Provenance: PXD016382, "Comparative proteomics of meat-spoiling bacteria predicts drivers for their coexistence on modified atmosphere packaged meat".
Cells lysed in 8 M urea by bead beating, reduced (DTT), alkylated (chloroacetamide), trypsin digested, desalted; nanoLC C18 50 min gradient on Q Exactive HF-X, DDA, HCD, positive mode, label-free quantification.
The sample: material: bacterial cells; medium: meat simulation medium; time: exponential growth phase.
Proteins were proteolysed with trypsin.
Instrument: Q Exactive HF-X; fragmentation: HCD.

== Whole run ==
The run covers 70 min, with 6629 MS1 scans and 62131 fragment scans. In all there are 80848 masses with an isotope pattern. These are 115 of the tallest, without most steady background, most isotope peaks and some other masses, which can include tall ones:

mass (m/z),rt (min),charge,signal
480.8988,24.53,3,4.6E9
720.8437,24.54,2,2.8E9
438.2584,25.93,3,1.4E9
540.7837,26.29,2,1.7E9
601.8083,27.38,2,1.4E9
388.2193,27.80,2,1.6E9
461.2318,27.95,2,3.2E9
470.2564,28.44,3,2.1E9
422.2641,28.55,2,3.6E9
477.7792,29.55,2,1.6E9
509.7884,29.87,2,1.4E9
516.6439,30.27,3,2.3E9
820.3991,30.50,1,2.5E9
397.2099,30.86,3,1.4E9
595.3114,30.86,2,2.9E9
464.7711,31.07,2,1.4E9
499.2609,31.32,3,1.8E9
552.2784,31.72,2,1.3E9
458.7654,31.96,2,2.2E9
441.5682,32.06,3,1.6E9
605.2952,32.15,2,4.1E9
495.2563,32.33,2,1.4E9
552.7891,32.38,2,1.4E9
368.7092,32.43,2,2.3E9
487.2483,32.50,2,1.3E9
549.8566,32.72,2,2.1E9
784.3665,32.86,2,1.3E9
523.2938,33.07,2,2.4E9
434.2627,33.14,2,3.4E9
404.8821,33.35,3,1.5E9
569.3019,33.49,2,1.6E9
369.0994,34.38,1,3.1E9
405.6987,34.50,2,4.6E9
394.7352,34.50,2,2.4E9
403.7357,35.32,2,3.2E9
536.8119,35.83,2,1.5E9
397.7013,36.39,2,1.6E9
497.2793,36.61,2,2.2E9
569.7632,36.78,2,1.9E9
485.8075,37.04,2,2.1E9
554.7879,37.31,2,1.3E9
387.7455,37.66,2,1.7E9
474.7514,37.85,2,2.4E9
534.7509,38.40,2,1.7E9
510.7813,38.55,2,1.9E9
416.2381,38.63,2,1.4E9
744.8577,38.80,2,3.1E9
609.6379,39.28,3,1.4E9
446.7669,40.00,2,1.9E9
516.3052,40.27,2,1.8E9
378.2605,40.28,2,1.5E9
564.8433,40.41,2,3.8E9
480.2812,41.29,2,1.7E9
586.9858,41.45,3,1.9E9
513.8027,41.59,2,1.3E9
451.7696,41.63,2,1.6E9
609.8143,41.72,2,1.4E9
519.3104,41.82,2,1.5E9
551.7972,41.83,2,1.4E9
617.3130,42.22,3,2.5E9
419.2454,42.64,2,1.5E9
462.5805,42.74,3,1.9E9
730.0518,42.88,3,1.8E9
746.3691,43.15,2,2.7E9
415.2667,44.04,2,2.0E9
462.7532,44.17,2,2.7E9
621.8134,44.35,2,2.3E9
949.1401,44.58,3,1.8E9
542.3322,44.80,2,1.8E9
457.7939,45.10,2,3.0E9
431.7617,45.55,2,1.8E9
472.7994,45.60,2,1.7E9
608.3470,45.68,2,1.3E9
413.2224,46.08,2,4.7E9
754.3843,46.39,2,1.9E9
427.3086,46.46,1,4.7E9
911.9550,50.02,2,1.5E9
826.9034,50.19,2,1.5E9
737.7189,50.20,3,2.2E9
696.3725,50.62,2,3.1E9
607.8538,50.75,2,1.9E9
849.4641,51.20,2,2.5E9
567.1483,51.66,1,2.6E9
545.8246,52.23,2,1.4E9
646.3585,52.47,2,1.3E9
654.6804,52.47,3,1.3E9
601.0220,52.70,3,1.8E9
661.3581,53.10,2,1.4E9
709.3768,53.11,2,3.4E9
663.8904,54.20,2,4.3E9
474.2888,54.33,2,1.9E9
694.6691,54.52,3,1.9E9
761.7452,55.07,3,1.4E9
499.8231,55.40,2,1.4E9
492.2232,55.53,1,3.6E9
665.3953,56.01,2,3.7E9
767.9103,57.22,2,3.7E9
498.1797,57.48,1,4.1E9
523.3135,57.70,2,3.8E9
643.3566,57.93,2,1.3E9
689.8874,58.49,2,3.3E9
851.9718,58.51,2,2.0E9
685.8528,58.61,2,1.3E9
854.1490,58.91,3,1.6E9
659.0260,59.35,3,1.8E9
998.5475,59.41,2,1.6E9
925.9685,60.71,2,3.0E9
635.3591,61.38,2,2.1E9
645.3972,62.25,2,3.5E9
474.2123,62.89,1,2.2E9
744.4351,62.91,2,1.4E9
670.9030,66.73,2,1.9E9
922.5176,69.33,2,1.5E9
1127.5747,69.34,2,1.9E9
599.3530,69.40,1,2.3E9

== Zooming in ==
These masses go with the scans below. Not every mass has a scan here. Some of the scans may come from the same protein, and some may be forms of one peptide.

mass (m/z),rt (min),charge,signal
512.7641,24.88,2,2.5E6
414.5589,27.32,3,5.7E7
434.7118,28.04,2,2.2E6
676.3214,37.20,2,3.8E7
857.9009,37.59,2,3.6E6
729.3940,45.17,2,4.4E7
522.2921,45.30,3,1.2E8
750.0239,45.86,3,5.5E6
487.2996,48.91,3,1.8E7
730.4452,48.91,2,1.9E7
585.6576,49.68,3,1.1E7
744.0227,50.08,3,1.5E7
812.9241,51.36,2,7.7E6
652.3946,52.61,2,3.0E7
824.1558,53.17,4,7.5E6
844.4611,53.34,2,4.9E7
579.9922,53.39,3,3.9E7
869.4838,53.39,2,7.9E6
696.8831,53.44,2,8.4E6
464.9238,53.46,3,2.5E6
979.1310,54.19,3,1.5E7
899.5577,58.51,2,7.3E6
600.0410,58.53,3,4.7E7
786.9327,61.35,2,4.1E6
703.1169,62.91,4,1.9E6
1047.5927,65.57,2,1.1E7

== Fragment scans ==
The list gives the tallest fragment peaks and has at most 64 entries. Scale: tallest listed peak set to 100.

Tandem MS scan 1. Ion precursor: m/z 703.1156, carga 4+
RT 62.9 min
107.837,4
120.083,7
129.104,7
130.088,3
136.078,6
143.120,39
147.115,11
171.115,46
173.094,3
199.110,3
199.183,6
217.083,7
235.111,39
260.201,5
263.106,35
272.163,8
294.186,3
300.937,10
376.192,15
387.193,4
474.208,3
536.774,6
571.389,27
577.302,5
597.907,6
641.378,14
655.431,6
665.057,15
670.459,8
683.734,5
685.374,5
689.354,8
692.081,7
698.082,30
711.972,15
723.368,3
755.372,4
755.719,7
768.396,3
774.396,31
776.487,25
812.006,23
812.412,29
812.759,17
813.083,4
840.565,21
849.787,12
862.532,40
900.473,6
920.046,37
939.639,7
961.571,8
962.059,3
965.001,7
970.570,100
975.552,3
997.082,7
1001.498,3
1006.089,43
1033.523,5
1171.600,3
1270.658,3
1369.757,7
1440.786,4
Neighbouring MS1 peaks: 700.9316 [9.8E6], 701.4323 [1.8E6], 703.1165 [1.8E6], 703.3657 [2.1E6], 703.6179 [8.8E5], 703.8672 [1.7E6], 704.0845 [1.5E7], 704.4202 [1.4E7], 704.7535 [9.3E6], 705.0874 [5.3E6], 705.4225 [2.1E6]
Peptide: DFLLGPTHEEAFTTLIRDEINSYK (90%)
Protein: Proline--tRNA ligase (proS, A0AAW9JR97)
Matched peaks: Imm-F at 120.083, y(1)-H2O at 129.104, y(1)-NH3 at 130.088, Imm-Y at 136.078, y(1) at 147.115, y(3)++ at 199.110, a(2) at 235.111, b(2) at 263.106, b(3) at 376.192, y(17)+++ at 689.354, y(20)+++ at 774.396, y(22)+++ at 849.787, y(15)++ at 900.473, y(16)++ at 965.001, y(17)++ at 1033.523

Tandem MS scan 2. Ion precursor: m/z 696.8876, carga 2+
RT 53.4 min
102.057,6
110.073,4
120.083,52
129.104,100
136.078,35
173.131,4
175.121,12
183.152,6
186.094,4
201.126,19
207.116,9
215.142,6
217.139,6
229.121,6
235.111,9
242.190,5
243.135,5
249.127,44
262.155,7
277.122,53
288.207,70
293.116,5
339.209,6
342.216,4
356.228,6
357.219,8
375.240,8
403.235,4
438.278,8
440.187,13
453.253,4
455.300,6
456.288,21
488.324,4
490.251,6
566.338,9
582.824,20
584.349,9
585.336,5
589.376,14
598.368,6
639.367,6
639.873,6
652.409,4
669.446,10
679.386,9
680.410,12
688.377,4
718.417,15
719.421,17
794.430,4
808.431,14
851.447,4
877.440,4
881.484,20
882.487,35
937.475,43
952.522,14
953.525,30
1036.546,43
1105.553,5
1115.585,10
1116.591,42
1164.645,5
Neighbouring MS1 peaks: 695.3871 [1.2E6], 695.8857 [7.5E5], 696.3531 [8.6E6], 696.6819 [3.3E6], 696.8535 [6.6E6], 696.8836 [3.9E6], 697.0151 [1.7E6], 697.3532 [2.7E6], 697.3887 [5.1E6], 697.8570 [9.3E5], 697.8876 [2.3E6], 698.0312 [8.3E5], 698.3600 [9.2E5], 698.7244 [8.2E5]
Peptide: DLKVEEYLDLR (90%)
Protein: Proline--tRNA ligase (proS, A0AAW9JR97)
Matched peaks: Imm-E at 102.057, Imm-Y at 136.078, y(1) at 175.121, a(2) at 201.126, b(2) at 229.121, y(2) at 288.207, b(3)-H2O at 339.209, b(3) at 357.219, y(3) at 403.235, b(4)-H2O at 438.278, b(4) at 456.288, y(9)++ at 582.824, b(5) at 585.336, y(10)++ at 639.367, y(10)++ isotope at 639.873, y(5) at 679.386, y(6) at 808.431, b(7) at 877.440, y(7) at 937.475, y(8) at 1036.546, b(9) at 1105.553, y(9) at 1164.645

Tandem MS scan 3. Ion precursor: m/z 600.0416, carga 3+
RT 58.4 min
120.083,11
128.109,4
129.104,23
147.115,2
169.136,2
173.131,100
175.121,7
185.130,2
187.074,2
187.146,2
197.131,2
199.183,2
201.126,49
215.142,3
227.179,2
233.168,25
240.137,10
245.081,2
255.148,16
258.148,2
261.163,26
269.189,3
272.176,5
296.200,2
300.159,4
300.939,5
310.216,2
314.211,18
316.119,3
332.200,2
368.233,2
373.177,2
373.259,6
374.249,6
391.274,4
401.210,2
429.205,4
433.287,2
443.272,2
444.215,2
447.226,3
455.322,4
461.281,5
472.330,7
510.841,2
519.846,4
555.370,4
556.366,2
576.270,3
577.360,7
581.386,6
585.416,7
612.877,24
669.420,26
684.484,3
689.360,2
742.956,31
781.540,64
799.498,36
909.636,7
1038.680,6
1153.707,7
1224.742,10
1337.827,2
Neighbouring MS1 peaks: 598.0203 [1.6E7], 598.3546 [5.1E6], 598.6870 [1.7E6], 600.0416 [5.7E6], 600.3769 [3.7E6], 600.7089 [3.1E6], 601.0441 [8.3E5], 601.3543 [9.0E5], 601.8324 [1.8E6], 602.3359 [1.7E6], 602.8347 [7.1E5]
Peptide: SILFIADEKPVLVVVR (99%)
Protein: Proline--tRNA ligase (proS, A0AAW9JR97)
Matched peaks: Imm-F at 120.083, internal-PV-CO at 169.136, a(2) at 173.131, y(1) at 175.121, internal-IA at 185.130, internal-AD at 187.074, internal-PV at 197.131, internal-IL-CO at 199.183, b(2) at 201.126, internal-IL at 227.179, internal-LF-CO at 233.168, internal-EK-H2O at 240.137, internal-DE at 245.081, internal-EK at 258.148, internal-LF at 261.163, b(3)-H2O at 296.200, internal-IAD at 300.159, internal-PVL at 310.216, b(3) at 314.211, internal-ADE at 316.119, internal-FIA at 332.200, internal-DEK at 373.177, y(3) at 373.259, internal-ILF at 374.249, y(7)++ at 391.274, internal-IADE at 429.205, a(4) at 433.287, b(4)-H2O at 443.272, internal-ADEK at 444.215, y(8)++ at 455.322, b(4) at 461.281, y(4) at 472.330, y(9)-H2O++ at 510.841, y(9)++ at 519.846, y(10)++ at 577.360, y(5) at 585.416, y(11)++ at 612.877, y(12)++ at 669.420, y(6) at 684.484, y(13)++ at 742.956, y(7) at 781.540, y(14)++ at 799.498, y(8) at 909.636, y(9) at 1038.680, y(10) at 1153.707, y(11) at 1224.742, y(12) at 1337.827

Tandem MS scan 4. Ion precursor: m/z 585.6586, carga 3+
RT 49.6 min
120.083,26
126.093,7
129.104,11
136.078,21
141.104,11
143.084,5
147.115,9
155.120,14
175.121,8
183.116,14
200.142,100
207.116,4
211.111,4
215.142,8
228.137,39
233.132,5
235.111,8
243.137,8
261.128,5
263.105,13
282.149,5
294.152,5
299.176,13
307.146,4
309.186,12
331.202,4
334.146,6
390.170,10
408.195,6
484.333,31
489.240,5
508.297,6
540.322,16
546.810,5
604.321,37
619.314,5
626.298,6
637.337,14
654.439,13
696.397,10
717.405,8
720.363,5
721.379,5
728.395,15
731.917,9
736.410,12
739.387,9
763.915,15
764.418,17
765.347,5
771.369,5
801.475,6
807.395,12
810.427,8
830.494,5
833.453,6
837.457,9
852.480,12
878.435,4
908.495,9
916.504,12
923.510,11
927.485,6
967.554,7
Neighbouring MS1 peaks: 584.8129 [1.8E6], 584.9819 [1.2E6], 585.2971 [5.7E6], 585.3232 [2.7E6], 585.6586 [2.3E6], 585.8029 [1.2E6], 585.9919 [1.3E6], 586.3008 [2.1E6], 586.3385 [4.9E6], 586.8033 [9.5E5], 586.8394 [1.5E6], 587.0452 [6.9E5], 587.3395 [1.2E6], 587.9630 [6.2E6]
Peptide: NIAPYEVHLIPVNM[Oxidation]K picked at isotope +1 (99%)
Protein: Proline--tRNA ligase (proS, A0AAW9JR97)
Matched peaks: y(1)-H2O at 129.104, Imm-Y at 136.078, y(1) at 147.115, a(2) at 200.142, b(2)-NH3 at 211.111, b(2) at 228.137, b(3)-NH3 at 282.149, y(2) at 294.152, b(3) at 299.176, internal-PYE at 390.170, y(3) at 408.195, internal-PYEV at 489.240, y(5)-CH4SO at 540.322, y(5) at 604.321, internal-PYEVH at 626.298, y(12)-CH4SO++ at 696.397, y(6) at 717.405, y(12)++ at 728.395, y(13)-CH4SO++ at 731.917, internal-PYEVHL at 739.387, y(13)++ at 763.915, y(13)++ isotope at 764.418, y(7) at 830.494, y(8) at 967.554

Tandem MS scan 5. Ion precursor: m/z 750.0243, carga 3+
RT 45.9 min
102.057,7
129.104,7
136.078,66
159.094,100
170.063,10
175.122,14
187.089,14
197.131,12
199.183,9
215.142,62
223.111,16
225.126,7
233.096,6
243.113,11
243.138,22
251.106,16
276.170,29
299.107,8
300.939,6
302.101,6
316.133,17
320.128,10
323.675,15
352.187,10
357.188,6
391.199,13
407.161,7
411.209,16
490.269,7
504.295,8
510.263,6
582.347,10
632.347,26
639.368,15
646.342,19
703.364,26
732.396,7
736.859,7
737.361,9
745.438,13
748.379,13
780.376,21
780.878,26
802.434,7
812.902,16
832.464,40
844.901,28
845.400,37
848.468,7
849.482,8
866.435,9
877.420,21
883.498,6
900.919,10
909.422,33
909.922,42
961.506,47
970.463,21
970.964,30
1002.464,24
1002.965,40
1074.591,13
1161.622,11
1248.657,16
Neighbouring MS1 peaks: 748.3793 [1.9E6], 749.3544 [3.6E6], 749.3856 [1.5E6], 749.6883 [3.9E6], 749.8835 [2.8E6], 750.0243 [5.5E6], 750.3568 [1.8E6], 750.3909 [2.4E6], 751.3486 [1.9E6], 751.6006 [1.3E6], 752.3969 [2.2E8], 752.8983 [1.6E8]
Peptide: ELWEESGRYETYGPNLM[Oxidation]R picked at isotope +2 (98%)
Protein: Proline--tRNA ligase (proS, A0AAW9JR97)
Matched peaks: a(1) at 102.057, Imm-Y at 136.078, Imm-W at 159.094, y(1) at 175.122, a(2) at 215.142, b(2)-H2O at 225.126, b(2) at 243.138, internal-WE at 316.133, y(5)++ at 323.675, y(6)++ at 352.187, b(3)-H2O at 411.209, y(5)-CH4SO at 582.347, y(6)-CH4SO at 639.368, y(5) at 646.342, y(6) at 703.364, y(12)++ at 736.859, y(12)++ isotope at 737.361, y(13)-CH4SO++ at 748.379, y(13)++ at 780.376, y(13)++ isotope at 780.878, y(7)-CH4SO at 802.434, y(14)-CH4SO++ at 812.902, y(14)++ at 844.901, y(14)++ isotope at 845.400, y(7) at 866.435, y(15)-CH4SO++ at 877.420, y(15)-NH3++ at 900.919, y(15)++ at 909.422, y(15)++ isotope at 909.922, y(16)-CH4SO++ at 970.463, y(16)-CH4SO++ isotope at 970.964, y(16)++ at 1002.464, y(16)++ isotope at 1002.965

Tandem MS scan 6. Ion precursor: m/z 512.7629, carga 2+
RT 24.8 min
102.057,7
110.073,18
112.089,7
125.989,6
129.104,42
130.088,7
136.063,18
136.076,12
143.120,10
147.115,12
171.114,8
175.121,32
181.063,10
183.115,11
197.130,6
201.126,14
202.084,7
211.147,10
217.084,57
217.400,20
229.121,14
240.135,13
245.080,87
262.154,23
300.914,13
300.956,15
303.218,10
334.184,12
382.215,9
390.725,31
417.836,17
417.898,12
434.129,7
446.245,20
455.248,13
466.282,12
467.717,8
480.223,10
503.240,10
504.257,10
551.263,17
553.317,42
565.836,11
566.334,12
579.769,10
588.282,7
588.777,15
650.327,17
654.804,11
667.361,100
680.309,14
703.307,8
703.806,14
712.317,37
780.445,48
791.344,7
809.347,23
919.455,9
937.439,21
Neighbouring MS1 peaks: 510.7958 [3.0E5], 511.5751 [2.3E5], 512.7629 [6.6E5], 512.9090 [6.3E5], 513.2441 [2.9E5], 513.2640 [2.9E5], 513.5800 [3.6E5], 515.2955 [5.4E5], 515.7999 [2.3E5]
Peptide: DEINSYKR (99%)
Protein: Proline--tRNA ligase (proS, A0AAW9JR97)
Matched peaks: Imm-E at 102.057, Imm-R-NH3 at 112.089, Imm-Y at 136.076, y(1) at 175.121, internal-NS at 202.084, a(2) at 217.084, b(2) at 245.080, y(2) at 303.218, y(5)++ at 334.184, y(6)-NH3++ at 382.215, y(6)++ at 390.725, y(7)-H2O++ at 446.245, y(7)++ at 455.248, y(3) at 466.282, y(4) at 553.317, y(5)-NH3 at 650.327, y(5) at 667.361, y(6) at 780.445

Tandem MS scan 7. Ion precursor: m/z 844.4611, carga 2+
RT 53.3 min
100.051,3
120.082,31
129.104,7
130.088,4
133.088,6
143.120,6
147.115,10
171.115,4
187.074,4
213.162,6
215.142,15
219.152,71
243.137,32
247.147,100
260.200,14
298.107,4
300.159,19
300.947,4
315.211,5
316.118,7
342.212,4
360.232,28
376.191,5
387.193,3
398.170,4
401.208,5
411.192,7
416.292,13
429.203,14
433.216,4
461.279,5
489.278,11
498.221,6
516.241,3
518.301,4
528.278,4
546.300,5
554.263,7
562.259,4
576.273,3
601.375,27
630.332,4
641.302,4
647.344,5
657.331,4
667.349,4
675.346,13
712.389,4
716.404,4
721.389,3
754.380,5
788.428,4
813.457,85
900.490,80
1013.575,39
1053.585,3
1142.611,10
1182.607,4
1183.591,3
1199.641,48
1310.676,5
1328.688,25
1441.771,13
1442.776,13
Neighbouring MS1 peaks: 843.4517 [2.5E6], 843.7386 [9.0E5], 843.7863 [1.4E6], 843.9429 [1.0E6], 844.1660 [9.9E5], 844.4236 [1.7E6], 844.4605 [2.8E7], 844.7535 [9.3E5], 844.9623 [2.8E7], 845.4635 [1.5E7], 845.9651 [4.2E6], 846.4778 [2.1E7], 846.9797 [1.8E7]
Peptide: FVLEGELSPDGQGVIK (99%)
Protein: Proline--tRNA ligase (proS, A0AAW9JR97)
Matched peaks: Imm-F at 120.082, y(1)-H2O at 129.104, y(1)-NH3 at 130.088, y(1) at 147.115, internal-EG at 187.074, internal-VL at 213.162, internal-LE-CO at 215.142, a(2) at 219.152, internal-LE at 243.137, b(2) at 247.147, y(2) at 260.200, internal-EGE-H2O at 298.107, internal-LEG at 300.159, internal-EGE at 316.118, b(3) at 360.232, internal-GELS at 387.193, internal-PDGQ at 398.170, y(4) at 416.292, internal-LEGE at 429.203, a(4) at 461.279, b(4) at 489.278, a(5) at 518.301, b(5) at 546.300, internal-PDGQGV at 554.263, y(6) at 601.375, a(6) at 647.344, b(6)-H2O at 657.331, b(6) at 675.346, y(14)-H2O++ at 712.389, y(7) at 716.404, y(14)++ at 721.389, b(7) at 788.428, y(8) at 813.457, y(9) at 900.490, y(10) at 1013.575, y(11) at 1142.611, y(12)-NH3 at 1182.607, y(12) at 1199.641, y(13)-H2O at 1310.676, y(13) at 1328.688, y(14) at 1441.771, y(14) isotope at 1442.776

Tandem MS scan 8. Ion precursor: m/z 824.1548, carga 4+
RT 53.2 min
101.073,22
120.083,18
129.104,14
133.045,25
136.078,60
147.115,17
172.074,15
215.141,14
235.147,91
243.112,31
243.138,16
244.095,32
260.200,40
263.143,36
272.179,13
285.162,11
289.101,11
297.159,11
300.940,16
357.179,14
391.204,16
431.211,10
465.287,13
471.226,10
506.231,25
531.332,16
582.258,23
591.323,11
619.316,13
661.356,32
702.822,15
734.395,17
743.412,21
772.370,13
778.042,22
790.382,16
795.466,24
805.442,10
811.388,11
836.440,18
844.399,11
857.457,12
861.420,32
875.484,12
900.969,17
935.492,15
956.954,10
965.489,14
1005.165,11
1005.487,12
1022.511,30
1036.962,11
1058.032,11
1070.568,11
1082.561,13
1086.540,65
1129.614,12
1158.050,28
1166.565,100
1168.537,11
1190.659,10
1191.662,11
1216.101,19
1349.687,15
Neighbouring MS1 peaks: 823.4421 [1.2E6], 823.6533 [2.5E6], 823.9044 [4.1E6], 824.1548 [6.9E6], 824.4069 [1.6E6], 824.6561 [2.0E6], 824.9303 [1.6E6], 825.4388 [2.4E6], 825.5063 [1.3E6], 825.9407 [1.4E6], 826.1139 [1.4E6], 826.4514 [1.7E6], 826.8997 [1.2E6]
Peptide: YVQDLGNAVC[Carbamidomethyl]GANEEGFHFINVNPDRDLK picked at isotope +2 (99%)
Protein: Proline--tRNA ligase (proS, A0AAW9JR97)
Matched peaks: Imm-Q at 101.073, Imm-F at 120.083, y(1)-H2O at 129.104, Imm-C(cam) at 133.045, Imm-Y at 136.078, y(1) at 147.115, internal-GN at 172.074, a(2) at 235.147, internal-GNA at 243.112, internal-QD at 244.095, y(2) at 260.200, b(2) at 263.143, internal-LGN at 285.162, internal-C[Carbamidomethyl]GA at 289.101, internal-QDL at 357.179, b(3) at 391.204, b(4) at 506.231, y(4) at 531.332, a(5) at 591.323, b(5) at 619.316, y(12)++ at 734.395, y(6) at 743.412, b(7)-H2O at 772.370, y(20)+++ at 778.042, b(7) at 790.382, y(14)++ at 836.440, b(8)-NH3 at 844.399, y(7) at 857.457, b(8) at 861.420, y(15)++ at 900.969, y(16)++ at 965.489, y(17)++ at 1022.511, y(18)++ at 1058.032, y(9) at 1070.568, y(19)++ at 1086.540, y(20)-NH3++ at 1158.050, y(20)++ at 1166.565, b(21)++ at 1168.537, y(21)++ at 1216.101

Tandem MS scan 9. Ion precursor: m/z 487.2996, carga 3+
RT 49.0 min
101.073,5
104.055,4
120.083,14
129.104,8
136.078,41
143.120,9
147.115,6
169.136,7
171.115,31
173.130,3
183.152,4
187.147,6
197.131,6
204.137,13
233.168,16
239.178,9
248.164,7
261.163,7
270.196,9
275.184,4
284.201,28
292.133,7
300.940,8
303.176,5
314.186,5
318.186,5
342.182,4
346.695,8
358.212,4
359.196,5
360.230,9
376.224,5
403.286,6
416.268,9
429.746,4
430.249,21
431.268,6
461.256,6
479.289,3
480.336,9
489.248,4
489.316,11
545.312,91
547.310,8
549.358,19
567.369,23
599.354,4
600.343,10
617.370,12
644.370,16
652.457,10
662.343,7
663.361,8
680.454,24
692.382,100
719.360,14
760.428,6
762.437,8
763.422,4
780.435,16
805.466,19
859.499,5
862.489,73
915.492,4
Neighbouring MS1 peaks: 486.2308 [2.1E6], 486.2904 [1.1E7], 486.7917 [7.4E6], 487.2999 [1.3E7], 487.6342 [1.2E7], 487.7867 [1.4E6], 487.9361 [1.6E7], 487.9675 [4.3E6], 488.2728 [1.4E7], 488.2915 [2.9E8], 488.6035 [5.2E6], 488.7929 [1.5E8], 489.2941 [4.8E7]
Peptide: RLPLSLYQIQTK (99%)
Protein: Proline--tRNA ligase (proS, A0AAW9JR97)
Matched peaks: Imm-Q at 101.073, y(1)-H2O at 129.104, Imm-Y at 136.078, y(1) at 147.115, y(2) at 248.164, b(2) at 270.196, b(5)-H2O++ at 275.184, y(3)-H2O at 358.212, y(3)-NH3 at 359.196, y(3) at 376.224, b(4) at 480.336, b(5)-H2O at 549.358, b(5) at 567.369, y(5)-H2O at 599.354, y(5)-NH3 at 600.343, y(5) at 617.370, a(6) at 652.457, b(6) at 680.454, y(6) at 780.435

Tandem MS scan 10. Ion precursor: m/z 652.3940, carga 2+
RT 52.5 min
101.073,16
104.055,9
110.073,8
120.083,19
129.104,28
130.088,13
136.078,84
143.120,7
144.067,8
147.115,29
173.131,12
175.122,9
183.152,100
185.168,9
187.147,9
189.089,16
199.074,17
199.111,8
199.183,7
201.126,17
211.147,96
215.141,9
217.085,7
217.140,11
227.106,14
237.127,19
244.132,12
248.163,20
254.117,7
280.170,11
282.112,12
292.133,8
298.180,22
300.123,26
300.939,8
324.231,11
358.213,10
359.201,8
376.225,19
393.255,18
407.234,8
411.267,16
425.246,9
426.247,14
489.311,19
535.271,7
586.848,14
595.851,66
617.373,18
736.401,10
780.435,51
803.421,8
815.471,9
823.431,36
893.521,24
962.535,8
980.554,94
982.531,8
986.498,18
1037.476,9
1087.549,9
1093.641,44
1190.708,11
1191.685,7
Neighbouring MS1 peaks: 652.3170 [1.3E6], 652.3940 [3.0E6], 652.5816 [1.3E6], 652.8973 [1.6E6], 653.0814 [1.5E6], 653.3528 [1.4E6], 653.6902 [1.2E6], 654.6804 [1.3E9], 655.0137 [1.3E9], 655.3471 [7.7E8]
Compared with scan 9, the neutral mass is about 156.10 Da lighter. Recurring here: that scan's y(1), y(2), y(3), y(5) and y(6). Shifted by that mass: scan 9's b(4) to 324.231 (b(3) here), b(5) to 411.267 (b(4) here).
Peptide: LPLSLYQIQTK (99%)
Protein: Proline--tRNA ligase (proS, A0AAW9JR97)
Matched peaks: Imm-Q at 101.073, y(1)-H2O at 129.104, y(1)-NH3 at 130.088, Imm-Y at 136.078, y(1) at 147.115, internal-LS-CO at 173.131, a(2) at 183.152, internal-LS at 201.126, b(2) at 211.147, y(2) at 248.163, internal-PLS-H2O at 280.170, internal-YQ at 292.133, internal-PLS at 298.180, b(3) at 324.231, y(3)-H2O at 358.213, y(3)-NH3 at 359.201, y(3) at 376.225, b(4)-H2O at 393.255, b(4) at 411.267, y(4) at 489.311, y(10)-H2O++ at 586.848, y(10)++ at 595.851, y(5) at 617.373, y(6) at 780.435, b(7) at 815.471, y(7) at 893.521, y(8)-H2O at 962.535, y(8) at 980.554, y(9) at 1093.641
Likely also present: DTTYSFDDLVK (2+), giving b(2) at 217.085, y(6) at 736.401, y(7) at 823.431, y(8) at 986.498, y(9) at 1087.549

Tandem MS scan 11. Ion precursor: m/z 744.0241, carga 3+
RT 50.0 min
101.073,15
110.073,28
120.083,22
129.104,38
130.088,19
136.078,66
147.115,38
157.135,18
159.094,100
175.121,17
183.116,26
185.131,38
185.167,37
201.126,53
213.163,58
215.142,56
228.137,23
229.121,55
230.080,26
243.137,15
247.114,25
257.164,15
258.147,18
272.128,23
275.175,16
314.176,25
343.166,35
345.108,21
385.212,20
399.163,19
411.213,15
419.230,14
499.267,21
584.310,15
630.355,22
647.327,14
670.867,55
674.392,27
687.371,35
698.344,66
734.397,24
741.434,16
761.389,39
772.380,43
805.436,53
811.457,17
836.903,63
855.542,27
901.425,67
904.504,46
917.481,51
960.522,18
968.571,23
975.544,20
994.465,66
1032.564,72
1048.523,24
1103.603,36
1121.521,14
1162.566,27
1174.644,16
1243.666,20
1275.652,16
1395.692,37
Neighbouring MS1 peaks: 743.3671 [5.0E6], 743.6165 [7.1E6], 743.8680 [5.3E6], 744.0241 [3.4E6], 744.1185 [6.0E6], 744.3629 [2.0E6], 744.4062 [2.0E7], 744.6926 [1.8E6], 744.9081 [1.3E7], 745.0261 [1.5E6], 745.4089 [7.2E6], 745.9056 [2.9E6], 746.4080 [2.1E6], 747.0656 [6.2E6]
Peptide: ELWEESGRYETYGPNLMR (90%)
Protein: Proline--tRNA ligase (proS, A0AAW9JR97)
Matched peaks: Imm-Y at 136.078, Imm-W at 159.094, y(1) at 175.121, a(2) at 215.142, b(2) at 243.137, b(3)-H2O at 411.213, y(6) at 687.371, y(13)++ at 772.380, y(14)++ at 836.903, y(15)++ at 901.425, y(16)++ at 994.465
Likely also present: IAEAAGAVAVM[Oxidation]ALER (2+), giving b(2) at 185.131, b(3) at 314.176, b(4) at 385.212, b(7) at 584.310, y(6) at 734.397, y(7) at 805.436, y(8) at 904.504, y(9) at 975.544, y(10) at 1032.564, y(11) at 1103.603, y(12) at 1174.644

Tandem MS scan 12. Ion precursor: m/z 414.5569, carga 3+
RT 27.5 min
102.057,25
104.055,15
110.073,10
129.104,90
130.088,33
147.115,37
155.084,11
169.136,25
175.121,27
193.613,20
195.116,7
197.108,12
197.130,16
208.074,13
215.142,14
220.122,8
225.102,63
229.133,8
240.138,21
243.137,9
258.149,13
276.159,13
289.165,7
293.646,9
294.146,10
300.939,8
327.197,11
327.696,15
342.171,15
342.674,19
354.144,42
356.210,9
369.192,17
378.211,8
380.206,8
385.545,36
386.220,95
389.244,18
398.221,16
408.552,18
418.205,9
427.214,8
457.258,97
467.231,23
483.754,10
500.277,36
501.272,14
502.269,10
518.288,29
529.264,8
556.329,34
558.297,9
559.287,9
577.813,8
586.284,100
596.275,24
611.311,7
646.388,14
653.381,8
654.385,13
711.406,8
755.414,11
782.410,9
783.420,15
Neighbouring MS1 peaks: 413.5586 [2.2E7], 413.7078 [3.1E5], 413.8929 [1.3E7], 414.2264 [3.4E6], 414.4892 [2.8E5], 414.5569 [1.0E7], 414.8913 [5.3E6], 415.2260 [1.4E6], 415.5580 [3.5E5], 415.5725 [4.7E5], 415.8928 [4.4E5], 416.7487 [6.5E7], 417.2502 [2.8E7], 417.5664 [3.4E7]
Peptide: SHEIEKELEK (99%)
Protein: Proline--tRNA ligase (proS, A0AAW9JR97)
Matched peaks: Imm-E at 102.057, Imm-H at 110.073, y(1)-H2O at 129.104, y(1)-NH3 at 130.088, y(1) at 147.115, a(2) at 197.108, b(2) at 225.102, y(2)-H2O at 258.149, y(2) at 276.159, b(3) at 354.144, y(9)+++ at 385.545, y(3) at 389.244, precursor-H2O+++ at 408.552, b(7)-H2O++ at 418.205, b(7)++ at 427.214, b(4) at 467.231, b(8)++ at 483.754, y(4)-H2O at 500.277, y(4) at 518.288, y(9)++ at 577.813, b(5) at 596.275, y(5) at 646.388
Likely also present: RPGSMGPVAPNR (3+), giving y(1) at 175.121, y(2) at 289.165, y(3) at 386.220, b(4) at 398.221, y(4) at 457.258, b(5) at 529.264, y(5) at 556.329, b(6) at 586.284, y(6) at 653.381, b(8) at 782.410

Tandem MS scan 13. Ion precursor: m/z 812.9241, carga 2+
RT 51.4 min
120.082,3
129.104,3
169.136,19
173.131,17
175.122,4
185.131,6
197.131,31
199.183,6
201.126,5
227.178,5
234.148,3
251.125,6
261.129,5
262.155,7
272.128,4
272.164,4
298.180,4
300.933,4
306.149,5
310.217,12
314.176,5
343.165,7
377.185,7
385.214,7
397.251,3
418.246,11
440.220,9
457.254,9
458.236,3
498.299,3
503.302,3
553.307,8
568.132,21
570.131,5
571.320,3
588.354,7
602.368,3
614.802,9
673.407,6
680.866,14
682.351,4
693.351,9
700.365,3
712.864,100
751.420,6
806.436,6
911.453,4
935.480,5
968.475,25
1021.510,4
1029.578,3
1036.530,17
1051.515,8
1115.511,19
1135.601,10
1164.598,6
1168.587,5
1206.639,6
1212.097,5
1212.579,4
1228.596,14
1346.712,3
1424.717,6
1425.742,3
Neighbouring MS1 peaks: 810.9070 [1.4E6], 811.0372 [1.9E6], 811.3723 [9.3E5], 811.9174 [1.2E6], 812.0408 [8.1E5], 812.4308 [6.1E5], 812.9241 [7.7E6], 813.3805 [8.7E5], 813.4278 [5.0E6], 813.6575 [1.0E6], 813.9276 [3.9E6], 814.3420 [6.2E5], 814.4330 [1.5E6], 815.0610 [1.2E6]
Peptide: SIPVIM[Oxidation]GC[Carbamidomethyl]YGIGVSR (99%)
Protein: Proline--tRNA ligase (proS, A0AAW9JR97)
Matched peaks: internal-PV-CO at 169.136, a(2) at 173.131, y(1) at 175.122, internal-PV at 197.131, b(2) at 201.126, internal-IM[Oxidation] at 261.129, y(2) at 262.155, b(3) at 298.180, internal-IPV at 310.217, b(4) at 397.251, y(4) at 418.246, internal-PVIM[Oxidation] at 457.254, y(6) at 588.354, y(11)++ at 614.802, y(13)-CH4SO++ at 680.866, y(13)++ at 712.864, y(7) at 751.420, y(8) at 911.453, y(9) at 968.475, y(10)-CH4SO at 1051.515, y(10) at 1115.511, y(11)-CH4SO at 1164.598, y(11) at 1228.596, y(13) at 1424.717
Likely also present: IASFAVTELGETTASK (2+), giving b(2) at 185.131, y(2) at 234.148, b(3) at 272.164, y(7) at 693.351, y(8) at 806.436, y(9) at 935.480, y(10) at 1036.530, y(11) at 1135.601, y(12) at 1206.639

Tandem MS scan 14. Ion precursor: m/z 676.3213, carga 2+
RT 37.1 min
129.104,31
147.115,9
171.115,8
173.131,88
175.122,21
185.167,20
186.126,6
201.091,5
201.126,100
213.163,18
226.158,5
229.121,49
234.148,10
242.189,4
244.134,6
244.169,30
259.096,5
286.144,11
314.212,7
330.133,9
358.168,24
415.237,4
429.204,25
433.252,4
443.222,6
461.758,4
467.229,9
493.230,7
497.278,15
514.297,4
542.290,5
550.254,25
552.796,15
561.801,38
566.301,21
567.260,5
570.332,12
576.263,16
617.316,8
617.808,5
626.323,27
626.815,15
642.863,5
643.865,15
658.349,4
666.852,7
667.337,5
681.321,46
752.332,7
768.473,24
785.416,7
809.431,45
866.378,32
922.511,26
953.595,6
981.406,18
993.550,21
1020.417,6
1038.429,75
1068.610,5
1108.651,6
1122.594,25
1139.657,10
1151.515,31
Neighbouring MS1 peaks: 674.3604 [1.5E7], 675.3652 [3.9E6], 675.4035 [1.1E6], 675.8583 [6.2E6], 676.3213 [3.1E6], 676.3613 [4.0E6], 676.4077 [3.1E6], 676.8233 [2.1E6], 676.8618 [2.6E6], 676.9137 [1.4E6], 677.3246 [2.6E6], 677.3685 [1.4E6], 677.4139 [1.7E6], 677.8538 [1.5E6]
Peptide: SIIGDGGAMGGSDSK (99%)
Protein: Proline--tRNA ligase (proS, A0AAW9JR97)
Matched peaks: y(1)-H2O at 129.104, y(1) at 147.115, a(2) at 173.131, b(2) at 201.126, y(2) at 234.148, internal-IGD at 286.144, b(3) at 314.212, y(5) at 493.230, y(6) at 550.254, y(13)-H2O++ at 567.260, y(13)++ at 576.263, y(8) at 752.332, y(10) at 866.378, y(11) at 981.406, y(12)-H2O at 1020.417, y(12) at 1038.429, y(13) at 1151.515
Likely also present: VLADGKPVNLTPK (2+), giving b(2) at 213.163, y(2) at 244.169, y(7) at 768.473, y(9) at 953.595, b(11) at 1108.651, y(11) at 1139.657

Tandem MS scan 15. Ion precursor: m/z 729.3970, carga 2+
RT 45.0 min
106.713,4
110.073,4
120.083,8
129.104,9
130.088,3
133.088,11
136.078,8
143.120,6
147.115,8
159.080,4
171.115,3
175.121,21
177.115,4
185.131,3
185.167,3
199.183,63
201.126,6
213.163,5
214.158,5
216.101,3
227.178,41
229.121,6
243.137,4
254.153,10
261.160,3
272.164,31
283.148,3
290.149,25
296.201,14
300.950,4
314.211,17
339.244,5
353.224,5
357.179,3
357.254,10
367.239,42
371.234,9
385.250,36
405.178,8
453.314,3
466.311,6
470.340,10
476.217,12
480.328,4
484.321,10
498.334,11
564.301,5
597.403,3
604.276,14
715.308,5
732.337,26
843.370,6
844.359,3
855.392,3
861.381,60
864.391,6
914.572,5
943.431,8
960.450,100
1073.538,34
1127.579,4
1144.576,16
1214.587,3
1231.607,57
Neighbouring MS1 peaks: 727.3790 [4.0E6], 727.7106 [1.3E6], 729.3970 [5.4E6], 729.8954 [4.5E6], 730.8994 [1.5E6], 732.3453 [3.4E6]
Peptide: LLSAIVEQQADDR (99%)
Protein: Proline--tRNA ligase (proS, A0AAW9JR97)
Matched peaks: internal-SA at 159.080, y(1) at 175.121, internal-AI at 185.131, internal-IV-CO at 185.167, a(2) at 199.183, internal-LS at 201.126, internal-IV at 213.163, b(2) at 227.178, internal-VE at 229.121, internal-LSA-H2O at 254.153, internal-LSA at 272.164, y(2) at 290.149, b(3)-H2O at 296.201, b(3) at 314.211, internal-VEQ at 357.179, a(4) at 357.254, b(4)-H2O at 367.239, internal-SAIV at 371.234, b(4) at 385.250, y(3) at 405.178, a(5) at 470.340, y(4) at 476.217, b(5)-H2O at 480.328, b(5) at 498.334, b(6) at 597.403, y(5) at 604.276, y(6)-NH3 at 715.308, y(6) at 732.337, y(7)-H2O at 843.370, y(7)-NH3 at 844.359, y(7) at 861.381, y(8)-NH3 at 943.431, y(8) at 960.450, y(9) at 1073.538, y(10) at 1144.576, y(11)-NH3 at 1214.587, y(11) at 1231.607

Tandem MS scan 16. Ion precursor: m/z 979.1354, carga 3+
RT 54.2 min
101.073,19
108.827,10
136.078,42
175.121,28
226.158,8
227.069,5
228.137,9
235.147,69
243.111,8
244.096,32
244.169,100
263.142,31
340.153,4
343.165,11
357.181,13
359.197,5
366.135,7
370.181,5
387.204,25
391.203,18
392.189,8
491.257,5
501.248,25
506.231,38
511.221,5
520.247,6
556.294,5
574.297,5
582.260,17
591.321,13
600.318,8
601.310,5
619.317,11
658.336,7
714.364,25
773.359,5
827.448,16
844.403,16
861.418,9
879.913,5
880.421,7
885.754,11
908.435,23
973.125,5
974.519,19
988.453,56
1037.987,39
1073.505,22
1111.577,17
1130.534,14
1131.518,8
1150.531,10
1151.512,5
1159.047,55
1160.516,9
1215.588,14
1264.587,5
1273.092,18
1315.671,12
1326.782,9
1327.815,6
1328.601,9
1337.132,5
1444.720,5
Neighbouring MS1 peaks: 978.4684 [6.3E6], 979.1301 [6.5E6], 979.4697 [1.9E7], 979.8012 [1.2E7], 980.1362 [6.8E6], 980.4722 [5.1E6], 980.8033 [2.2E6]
Peptide: YVQDLGNAVC[Carbamidomethyl]GANEEGFHFINVNPDR (99%)
Protein: Proline--tRNA ligase (proS, A0AAW9JR97)
Matched peaks: Imm-Q at 101.073, Imm-Y at 136.078, y(1) at 175.121, internal-VQ at 228.137, a(2) at 235.147, internal-GNA at 243.111, internal-QD at 244.096, b(2) at 263.142, internal-VQD at 343.165, internal-QDL at 357.181, y(3)-NH3 at 370.181, y(3) at 387.204, b(3) at 391.203, y(4) at 501.248, b(4) at 506.231, y(9)++ at 556.294, a(5) at 591.321, y(5) at 600.318, b(5)-H2O at 601.310, b(5) at 619.317, y(11)++ at 658.336, y(6) at 714.364, b(7)-NH3 at 773.359, y(7) at 827.448, y(14)++ at 844.403, b(8) at 861.418, y(16)++ at 908.435, precursor-H2O+++ at 973.125, y(8) at 974.519, y(17)++ at 988.453, y(18)++ at 1037.987, y(19)++ at 1073.505, y(9) at 1111.577, y(20)++ at 1130.534, y(21)-NH3++ at 1150.531, y(21)++ at 1159.047, b(11)-NH3 at 1160.516, y(22)++ at 1215.588, y(23)-NH3++ at 1264.587, y(23)++ at 1273.092, y(11) at 1315.671, y(24)-NH3++ at 1328.601, y(24)++ at 1337.132, y(12) at 1444.720

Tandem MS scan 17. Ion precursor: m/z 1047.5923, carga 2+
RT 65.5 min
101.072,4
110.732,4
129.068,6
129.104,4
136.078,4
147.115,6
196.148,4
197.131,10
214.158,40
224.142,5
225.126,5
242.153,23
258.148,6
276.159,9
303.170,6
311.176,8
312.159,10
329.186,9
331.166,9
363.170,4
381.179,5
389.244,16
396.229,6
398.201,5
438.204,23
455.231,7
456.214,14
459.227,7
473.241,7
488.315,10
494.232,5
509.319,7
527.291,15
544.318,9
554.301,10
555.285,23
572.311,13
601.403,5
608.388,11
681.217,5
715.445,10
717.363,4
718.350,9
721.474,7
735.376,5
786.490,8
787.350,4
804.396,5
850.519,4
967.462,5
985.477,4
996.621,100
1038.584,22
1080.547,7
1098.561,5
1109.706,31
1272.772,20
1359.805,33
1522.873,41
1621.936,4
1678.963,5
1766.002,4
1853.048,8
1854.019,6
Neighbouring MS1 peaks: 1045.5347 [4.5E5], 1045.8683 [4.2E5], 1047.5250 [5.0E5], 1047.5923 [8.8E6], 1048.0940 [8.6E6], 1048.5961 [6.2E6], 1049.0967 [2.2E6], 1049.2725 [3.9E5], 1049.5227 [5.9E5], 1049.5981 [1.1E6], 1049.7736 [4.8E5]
Peptide: QISSGVYSYLPLANLVIEK (99%)
Protein: Proline--tRNA ligase (proS, A0AAW9JR97)
Matched peaks: a(1) at 101.072, y(1)-H2O at 129.104, Imm-Y at 136.078, y(1) at 147.115, a(2) at 214.158, b(2)-H2O at 224.142, b(2)-NH3 at 225.126, b(2) at 242.153, y(2)-H2O at 258.148, y(2) at 276.159, b(3)-H2O at 311.176, b(3)-NH3 at 312.159, b(3) at 329.186, internal-SSGV at 331.166, y(3) at 389.244, internal-PLAN at 396.229, b(5)-H2O at 455.231, b(5)-NH3 at 456.214, b(5) at 473.241, y(4) at 488.315, a(6) at 544.318, b(6)-H2O at 554.301, b(6)-NH3 at 555.285, b(6) at 572.311, y(5) at 601.403, internal-PLANLV at 608.388, y(6) at 715.445, b(7)-H2O at 717.363, b(7)-NH3 at 718.350, b(7) at 735.376, b(8)-H2O at 804.396, b(9)-H2O at 967.462, b(9) at 985.477, y(9) at 996.621, precursor-H2O++ at 1038.584, b(10)-H2O at 1080.547, b(10) at 1098.561, y(10) at 1109.706, y(11) at 1272.772, y(12) at 1359.805, y(13) at 1522.873, y(14) at 1621.936, y(15) at 1678.963, y(16) at 1766.002

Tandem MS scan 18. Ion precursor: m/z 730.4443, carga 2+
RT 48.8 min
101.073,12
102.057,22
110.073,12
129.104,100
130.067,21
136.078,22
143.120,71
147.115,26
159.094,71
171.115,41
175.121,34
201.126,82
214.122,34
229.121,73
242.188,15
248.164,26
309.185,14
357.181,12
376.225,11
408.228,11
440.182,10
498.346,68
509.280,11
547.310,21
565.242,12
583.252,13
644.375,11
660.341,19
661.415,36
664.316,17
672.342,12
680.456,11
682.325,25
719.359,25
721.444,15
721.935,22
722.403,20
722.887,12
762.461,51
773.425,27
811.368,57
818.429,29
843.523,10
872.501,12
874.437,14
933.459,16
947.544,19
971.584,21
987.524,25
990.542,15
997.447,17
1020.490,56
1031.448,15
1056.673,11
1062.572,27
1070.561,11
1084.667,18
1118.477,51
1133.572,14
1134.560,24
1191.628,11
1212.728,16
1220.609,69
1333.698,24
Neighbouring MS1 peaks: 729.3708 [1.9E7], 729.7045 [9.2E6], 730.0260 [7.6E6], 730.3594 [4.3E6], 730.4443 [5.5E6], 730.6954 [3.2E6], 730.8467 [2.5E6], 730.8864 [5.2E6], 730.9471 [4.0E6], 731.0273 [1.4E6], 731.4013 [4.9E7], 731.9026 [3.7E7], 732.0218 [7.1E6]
Same neutral mass as scan 9, at another charge and at about the same time. Shared peaks include that scan's b(6), y(1), y(2) and y(3).
Peptide: RLPLSLYQIQTK (90%)
Protein: Proline--tRNA ligase (proS, A0AAW9JR97)
Matched peaks: Imm-Q at 101.073, y(1)-H2O at 129.104, Imm-Y at 136.078, y(1) at 147.115, y(2) at 248.164, y(3) at 376.225, b(6) at 680.456, precursor-H2O++ at 721.444, precursor-NH3++ at 721.935, b(7) at 843.523, b(8) at 971.584, a(9) at 1056.673, b(9) at 1084.667, b(10) at 1212.728
Likely also present: KLSISDVGDMIQR (2+), giving y(1) at 175.121, b(2) at 242.188, y(4) at 547.310, b(6) at 644.375, y(6) at 719.359, y(7) at 818.429, y(8) at 933.459, y(9) at 1020.490, y(10) at 1133.572, y(11) at 1220.609, y(12) at 1333.698

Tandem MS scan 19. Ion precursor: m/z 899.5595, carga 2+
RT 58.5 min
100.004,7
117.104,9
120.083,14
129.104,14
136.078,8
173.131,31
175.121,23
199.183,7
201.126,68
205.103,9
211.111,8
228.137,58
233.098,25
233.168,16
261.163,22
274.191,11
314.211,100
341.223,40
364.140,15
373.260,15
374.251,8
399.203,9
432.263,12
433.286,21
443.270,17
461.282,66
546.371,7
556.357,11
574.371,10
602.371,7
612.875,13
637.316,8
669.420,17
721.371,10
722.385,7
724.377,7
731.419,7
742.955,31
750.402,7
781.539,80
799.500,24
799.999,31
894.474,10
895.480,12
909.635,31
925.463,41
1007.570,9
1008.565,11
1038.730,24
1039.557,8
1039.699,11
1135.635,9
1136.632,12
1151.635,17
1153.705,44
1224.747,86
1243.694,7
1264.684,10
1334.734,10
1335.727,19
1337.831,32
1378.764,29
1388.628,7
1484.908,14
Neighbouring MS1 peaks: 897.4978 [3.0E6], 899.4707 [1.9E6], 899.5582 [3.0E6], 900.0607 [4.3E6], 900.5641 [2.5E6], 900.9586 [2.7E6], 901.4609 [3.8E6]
The same neutral mass as scan 3, in a different charge state and at about the same time. The peaks in common include that scan's y(8), y(10), y(11), y(11)++, y(12), y(12)++, y(13)++ and y(14)++.
Peptide: SILFIADEKPVLVVVR (99%)
Protein: Proline--tRNA ligase (proS, A0AAW9JR97)
Matched peaks: Imm-F at 120.083, a(2) at 173.131, y(1) at 175.121, b(2) at 201.126, internal-LF-CO at 233.168, internal-LF at 261.163, y(2) at 274.191, b(3) at 314.211, y(3) at 373.260, internal-ILF at 374.251, a(4) at 433.286, b(4)-H2O at 443.270, b(4) at 461.282, a(5) at 546.371, b(5)-H2O at 556.357, b(5) at 574.371, y(11)++ at 612.875, y(12)++ at 669.420, y(13)++ at 742.955, y(7) at 781.539, y(14)++ at 799.500, y(14)++ isotope at 799.999, y(8) at 909.635, y(10) at 1153.705, y(11) at 1224.747, y(12) at 1337.831, y(13) at 1484.908

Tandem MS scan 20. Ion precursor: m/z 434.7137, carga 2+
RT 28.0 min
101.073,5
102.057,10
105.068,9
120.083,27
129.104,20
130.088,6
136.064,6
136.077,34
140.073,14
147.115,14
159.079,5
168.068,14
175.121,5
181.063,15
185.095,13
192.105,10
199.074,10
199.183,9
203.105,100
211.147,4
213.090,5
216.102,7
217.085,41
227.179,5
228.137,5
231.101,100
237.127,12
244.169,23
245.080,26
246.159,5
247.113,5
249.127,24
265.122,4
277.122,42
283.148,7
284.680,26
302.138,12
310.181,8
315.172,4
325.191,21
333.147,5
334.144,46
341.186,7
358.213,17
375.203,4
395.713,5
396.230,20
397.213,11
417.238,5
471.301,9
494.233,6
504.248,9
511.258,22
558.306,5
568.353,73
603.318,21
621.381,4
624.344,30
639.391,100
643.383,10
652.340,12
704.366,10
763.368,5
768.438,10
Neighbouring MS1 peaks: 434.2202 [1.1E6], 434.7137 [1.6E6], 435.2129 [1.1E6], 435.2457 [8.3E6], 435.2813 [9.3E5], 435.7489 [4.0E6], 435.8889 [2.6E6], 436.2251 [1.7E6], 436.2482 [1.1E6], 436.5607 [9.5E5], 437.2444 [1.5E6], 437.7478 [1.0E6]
Relative to scan 6, this peptide measures about 156.10 Da lighter. Recurring here: scan 6's b(2). Moved by the same mass: that scan's y(2) to 147.115 (y(1) here), y(3) to 310.181 (y(2) here), y(4) to 397.213 (y(3) here), y(5) to 511.258 (y(4) here), y(6) to 624.344 (y(5) here).
Peptide: DEINSYK (99%)
Protein: Proline--tRNA ligase (proS, A0AAW9JR97)
Matched peaks: Imm-E at 102.057, y(1)-H2O at 129.104, y(1)-NH3 at 130.088, Imm-Y at 136.077, y(1) at 147.115, a(2) at 217.085, b(2) at 245.080, y(2) at 310.181, y(3) at 397.213, y(4)-NH3 at 494.233, y(4) at 511.258, y(5) at 624.344

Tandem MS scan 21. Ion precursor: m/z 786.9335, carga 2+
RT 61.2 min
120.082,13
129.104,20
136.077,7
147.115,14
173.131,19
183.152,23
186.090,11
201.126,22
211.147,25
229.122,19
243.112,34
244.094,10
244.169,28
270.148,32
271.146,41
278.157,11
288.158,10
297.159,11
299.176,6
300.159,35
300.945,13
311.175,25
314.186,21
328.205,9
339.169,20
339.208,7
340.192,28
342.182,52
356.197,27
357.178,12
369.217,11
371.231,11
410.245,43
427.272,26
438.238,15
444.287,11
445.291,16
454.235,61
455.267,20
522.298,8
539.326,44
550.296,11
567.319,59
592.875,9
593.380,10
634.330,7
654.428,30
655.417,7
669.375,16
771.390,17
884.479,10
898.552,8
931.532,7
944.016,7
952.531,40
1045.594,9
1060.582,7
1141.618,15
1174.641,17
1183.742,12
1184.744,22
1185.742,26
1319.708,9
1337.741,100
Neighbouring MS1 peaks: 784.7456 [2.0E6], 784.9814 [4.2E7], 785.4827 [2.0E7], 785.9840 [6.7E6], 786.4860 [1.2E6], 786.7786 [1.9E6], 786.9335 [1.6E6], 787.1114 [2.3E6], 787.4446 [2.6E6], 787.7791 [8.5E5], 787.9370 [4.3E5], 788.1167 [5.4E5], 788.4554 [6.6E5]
Peptide: IDAVEM[Oxidation]LMPSLLPK (85%)
Protein: Proline--tRNA ligase (proS, A0AAW9JR97)
Matched peaks: y(1)-H2O at 129.104, y(1) at 147.115, a(2) at 201.126, b(2) at 229.122, y(2) at 244.169, b(3) at 300.159, y(6) at 654.428, y(8) at 898.552, y(9) at 1045.594, y(10) at 1174.641

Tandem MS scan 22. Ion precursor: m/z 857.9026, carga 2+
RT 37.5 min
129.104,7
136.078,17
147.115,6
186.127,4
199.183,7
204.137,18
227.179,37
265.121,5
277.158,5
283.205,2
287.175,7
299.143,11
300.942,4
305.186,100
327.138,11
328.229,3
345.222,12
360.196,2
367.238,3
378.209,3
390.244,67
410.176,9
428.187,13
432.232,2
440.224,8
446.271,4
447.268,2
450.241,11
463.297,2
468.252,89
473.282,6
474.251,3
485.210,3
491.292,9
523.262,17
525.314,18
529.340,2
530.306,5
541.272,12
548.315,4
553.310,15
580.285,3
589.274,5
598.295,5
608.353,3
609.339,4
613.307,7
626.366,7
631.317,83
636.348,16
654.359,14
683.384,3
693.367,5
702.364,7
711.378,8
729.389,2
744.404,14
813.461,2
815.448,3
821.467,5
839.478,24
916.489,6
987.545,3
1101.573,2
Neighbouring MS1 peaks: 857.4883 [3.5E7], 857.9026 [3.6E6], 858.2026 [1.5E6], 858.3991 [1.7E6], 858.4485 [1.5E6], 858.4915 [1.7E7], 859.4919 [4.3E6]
Peptide: YSESM[Oxidation]NATILDQNGR (90%)
Protein: Proline--tRNA ligase (proS, A0AAW9JR97)
Matched peaks: Imm-Y at 136.078, y(8)-NH3++ at 450.241, y(4) at 474.251, y(5) at 589.274, y(6) at 702.364, y(7) at 815.448, y(8) at 916.489, y(9) at 987.545, y(10) at 1101.573

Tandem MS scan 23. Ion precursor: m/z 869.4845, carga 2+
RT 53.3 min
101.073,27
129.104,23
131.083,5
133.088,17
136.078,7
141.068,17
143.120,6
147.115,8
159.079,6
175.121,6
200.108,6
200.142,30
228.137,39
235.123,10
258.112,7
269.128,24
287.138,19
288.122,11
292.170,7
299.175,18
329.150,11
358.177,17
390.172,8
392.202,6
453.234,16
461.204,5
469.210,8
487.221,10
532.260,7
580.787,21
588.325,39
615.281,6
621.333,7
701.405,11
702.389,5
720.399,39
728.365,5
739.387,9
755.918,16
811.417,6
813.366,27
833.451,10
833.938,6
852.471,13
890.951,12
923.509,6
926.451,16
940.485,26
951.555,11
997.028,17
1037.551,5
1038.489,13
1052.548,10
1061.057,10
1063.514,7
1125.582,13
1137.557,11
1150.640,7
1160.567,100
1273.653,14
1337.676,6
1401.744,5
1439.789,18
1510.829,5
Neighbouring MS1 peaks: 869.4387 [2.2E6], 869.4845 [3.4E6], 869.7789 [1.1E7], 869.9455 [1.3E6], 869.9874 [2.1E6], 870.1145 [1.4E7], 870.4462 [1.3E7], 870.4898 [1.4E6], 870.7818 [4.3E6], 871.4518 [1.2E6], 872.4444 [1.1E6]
Peptide: NIAPYEVHLIPVNMK (99%)
Protein: Proline--tRNA ligase (proS, A0AAW9JR97)
Matched peaks: y(1)-H2O at 129.104, Imm-Y at 136.078, y(1) at 147.115, a(2) at 200.142, b(2) at 228.137, b(3) at 299.175, internal-PYE at 390.172, y(3) at 392.202, y(5) at 588.325, y(6) at 701.405, y(12)++ at 720.399, internal-PYEVHL at 739.387, y(13)++ at 755.918, y(8) at 951.555, b(9) at 1037.551, b(10) at 1150.640, y(12) at 1439.789, y(13) at 1510.829
Likely also present: GTQAEQIVDTYKIPHISTGDMFR (3+), giving b(2) at 159.079, y(1) at 175.121, b(3) at 287.138, b(4) at 358.177, y(3) at 453.234, b(5) at 487.221, b(6) at 615.281, b(7) at 728.365, y(7) at 813.366, y(8) at 926.451, y(9) at 1063.514, y(10) at 1160.567, y(11) at 1273.653, y(12) at 1401.744

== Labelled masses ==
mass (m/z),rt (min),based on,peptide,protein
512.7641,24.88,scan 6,DEINSYKR,proS
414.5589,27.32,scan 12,SHEIEKELEK,proS
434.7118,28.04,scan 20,DEINSYK,proS
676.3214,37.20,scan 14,SIIGDGGAMGGSDSK,proS
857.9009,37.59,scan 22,YSESM[Oxidation]NATILDQNGR,proS
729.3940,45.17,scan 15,LLSAIVEQQADDR,proS
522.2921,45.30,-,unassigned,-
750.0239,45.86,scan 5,ELWEESGRYETYGPNLM[Oxidation]R picked at isotope +2,proS
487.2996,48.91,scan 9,RLPLSLYQIQTK,proS
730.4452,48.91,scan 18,RLPLSLYQIQTK,proS
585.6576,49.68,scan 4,NIAPYEVHLIPVNM[Oxidation]K picked at isotope +1,proS
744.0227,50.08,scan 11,ELWEESGRYETYGPNLMR,proS
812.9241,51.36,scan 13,SIPVIM[Oxidation]GC[Carbamidomethyl]YGIGVSR,proS
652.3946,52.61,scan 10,LPLSLYQIQTK,proS
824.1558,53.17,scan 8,YVQDLGNAVC[Carbamidomethyl]GANEEGFHFINVNPDRDLK picked at isotope +2,proS
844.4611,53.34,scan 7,FVLEGELSPDGQGVIK,proS
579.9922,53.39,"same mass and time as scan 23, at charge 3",NIAPYEVHLIPVNMK,proS
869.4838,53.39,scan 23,NIAPYEVHLIPVNMK,proS
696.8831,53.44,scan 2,DLKVEEYLDLR,proS
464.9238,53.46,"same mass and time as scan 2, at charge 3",DLKVEEYLDLR,proS
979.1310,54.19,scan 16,YVQDLGNAVC[Carbamidomethyl]GANEEGFHFINVNPDR,proS
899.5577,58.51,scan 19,SILFIADEKPVLVVVR,proS
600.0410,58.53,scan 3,SILFIADEKPVLVVVR,proS
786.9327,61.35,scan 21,IDAVEM[Oxidation]LMPSLLPK,proS
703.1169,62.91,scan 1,DFLLGPTHEEAFTTLIRDEINSYK,proS
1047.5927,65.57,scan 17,QISSGVYSYLPLANLVIEK,proS

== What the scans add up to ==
- Scans 1, 2, 3, 4, 5, 6, 7, 8, 9, 10, 11, 12, 13, 14, 15, 16, 17, 18, 19, 20, 21, 22 and 23: 19 peptides of Proline--tRNA ligase (proS, A0AAW9JR97). These scans cover residues 34-52, 64-95, 103-138, 194-208, 245-254, 280-295, 349-401, 418-460 and 467-481 of its 568 residues.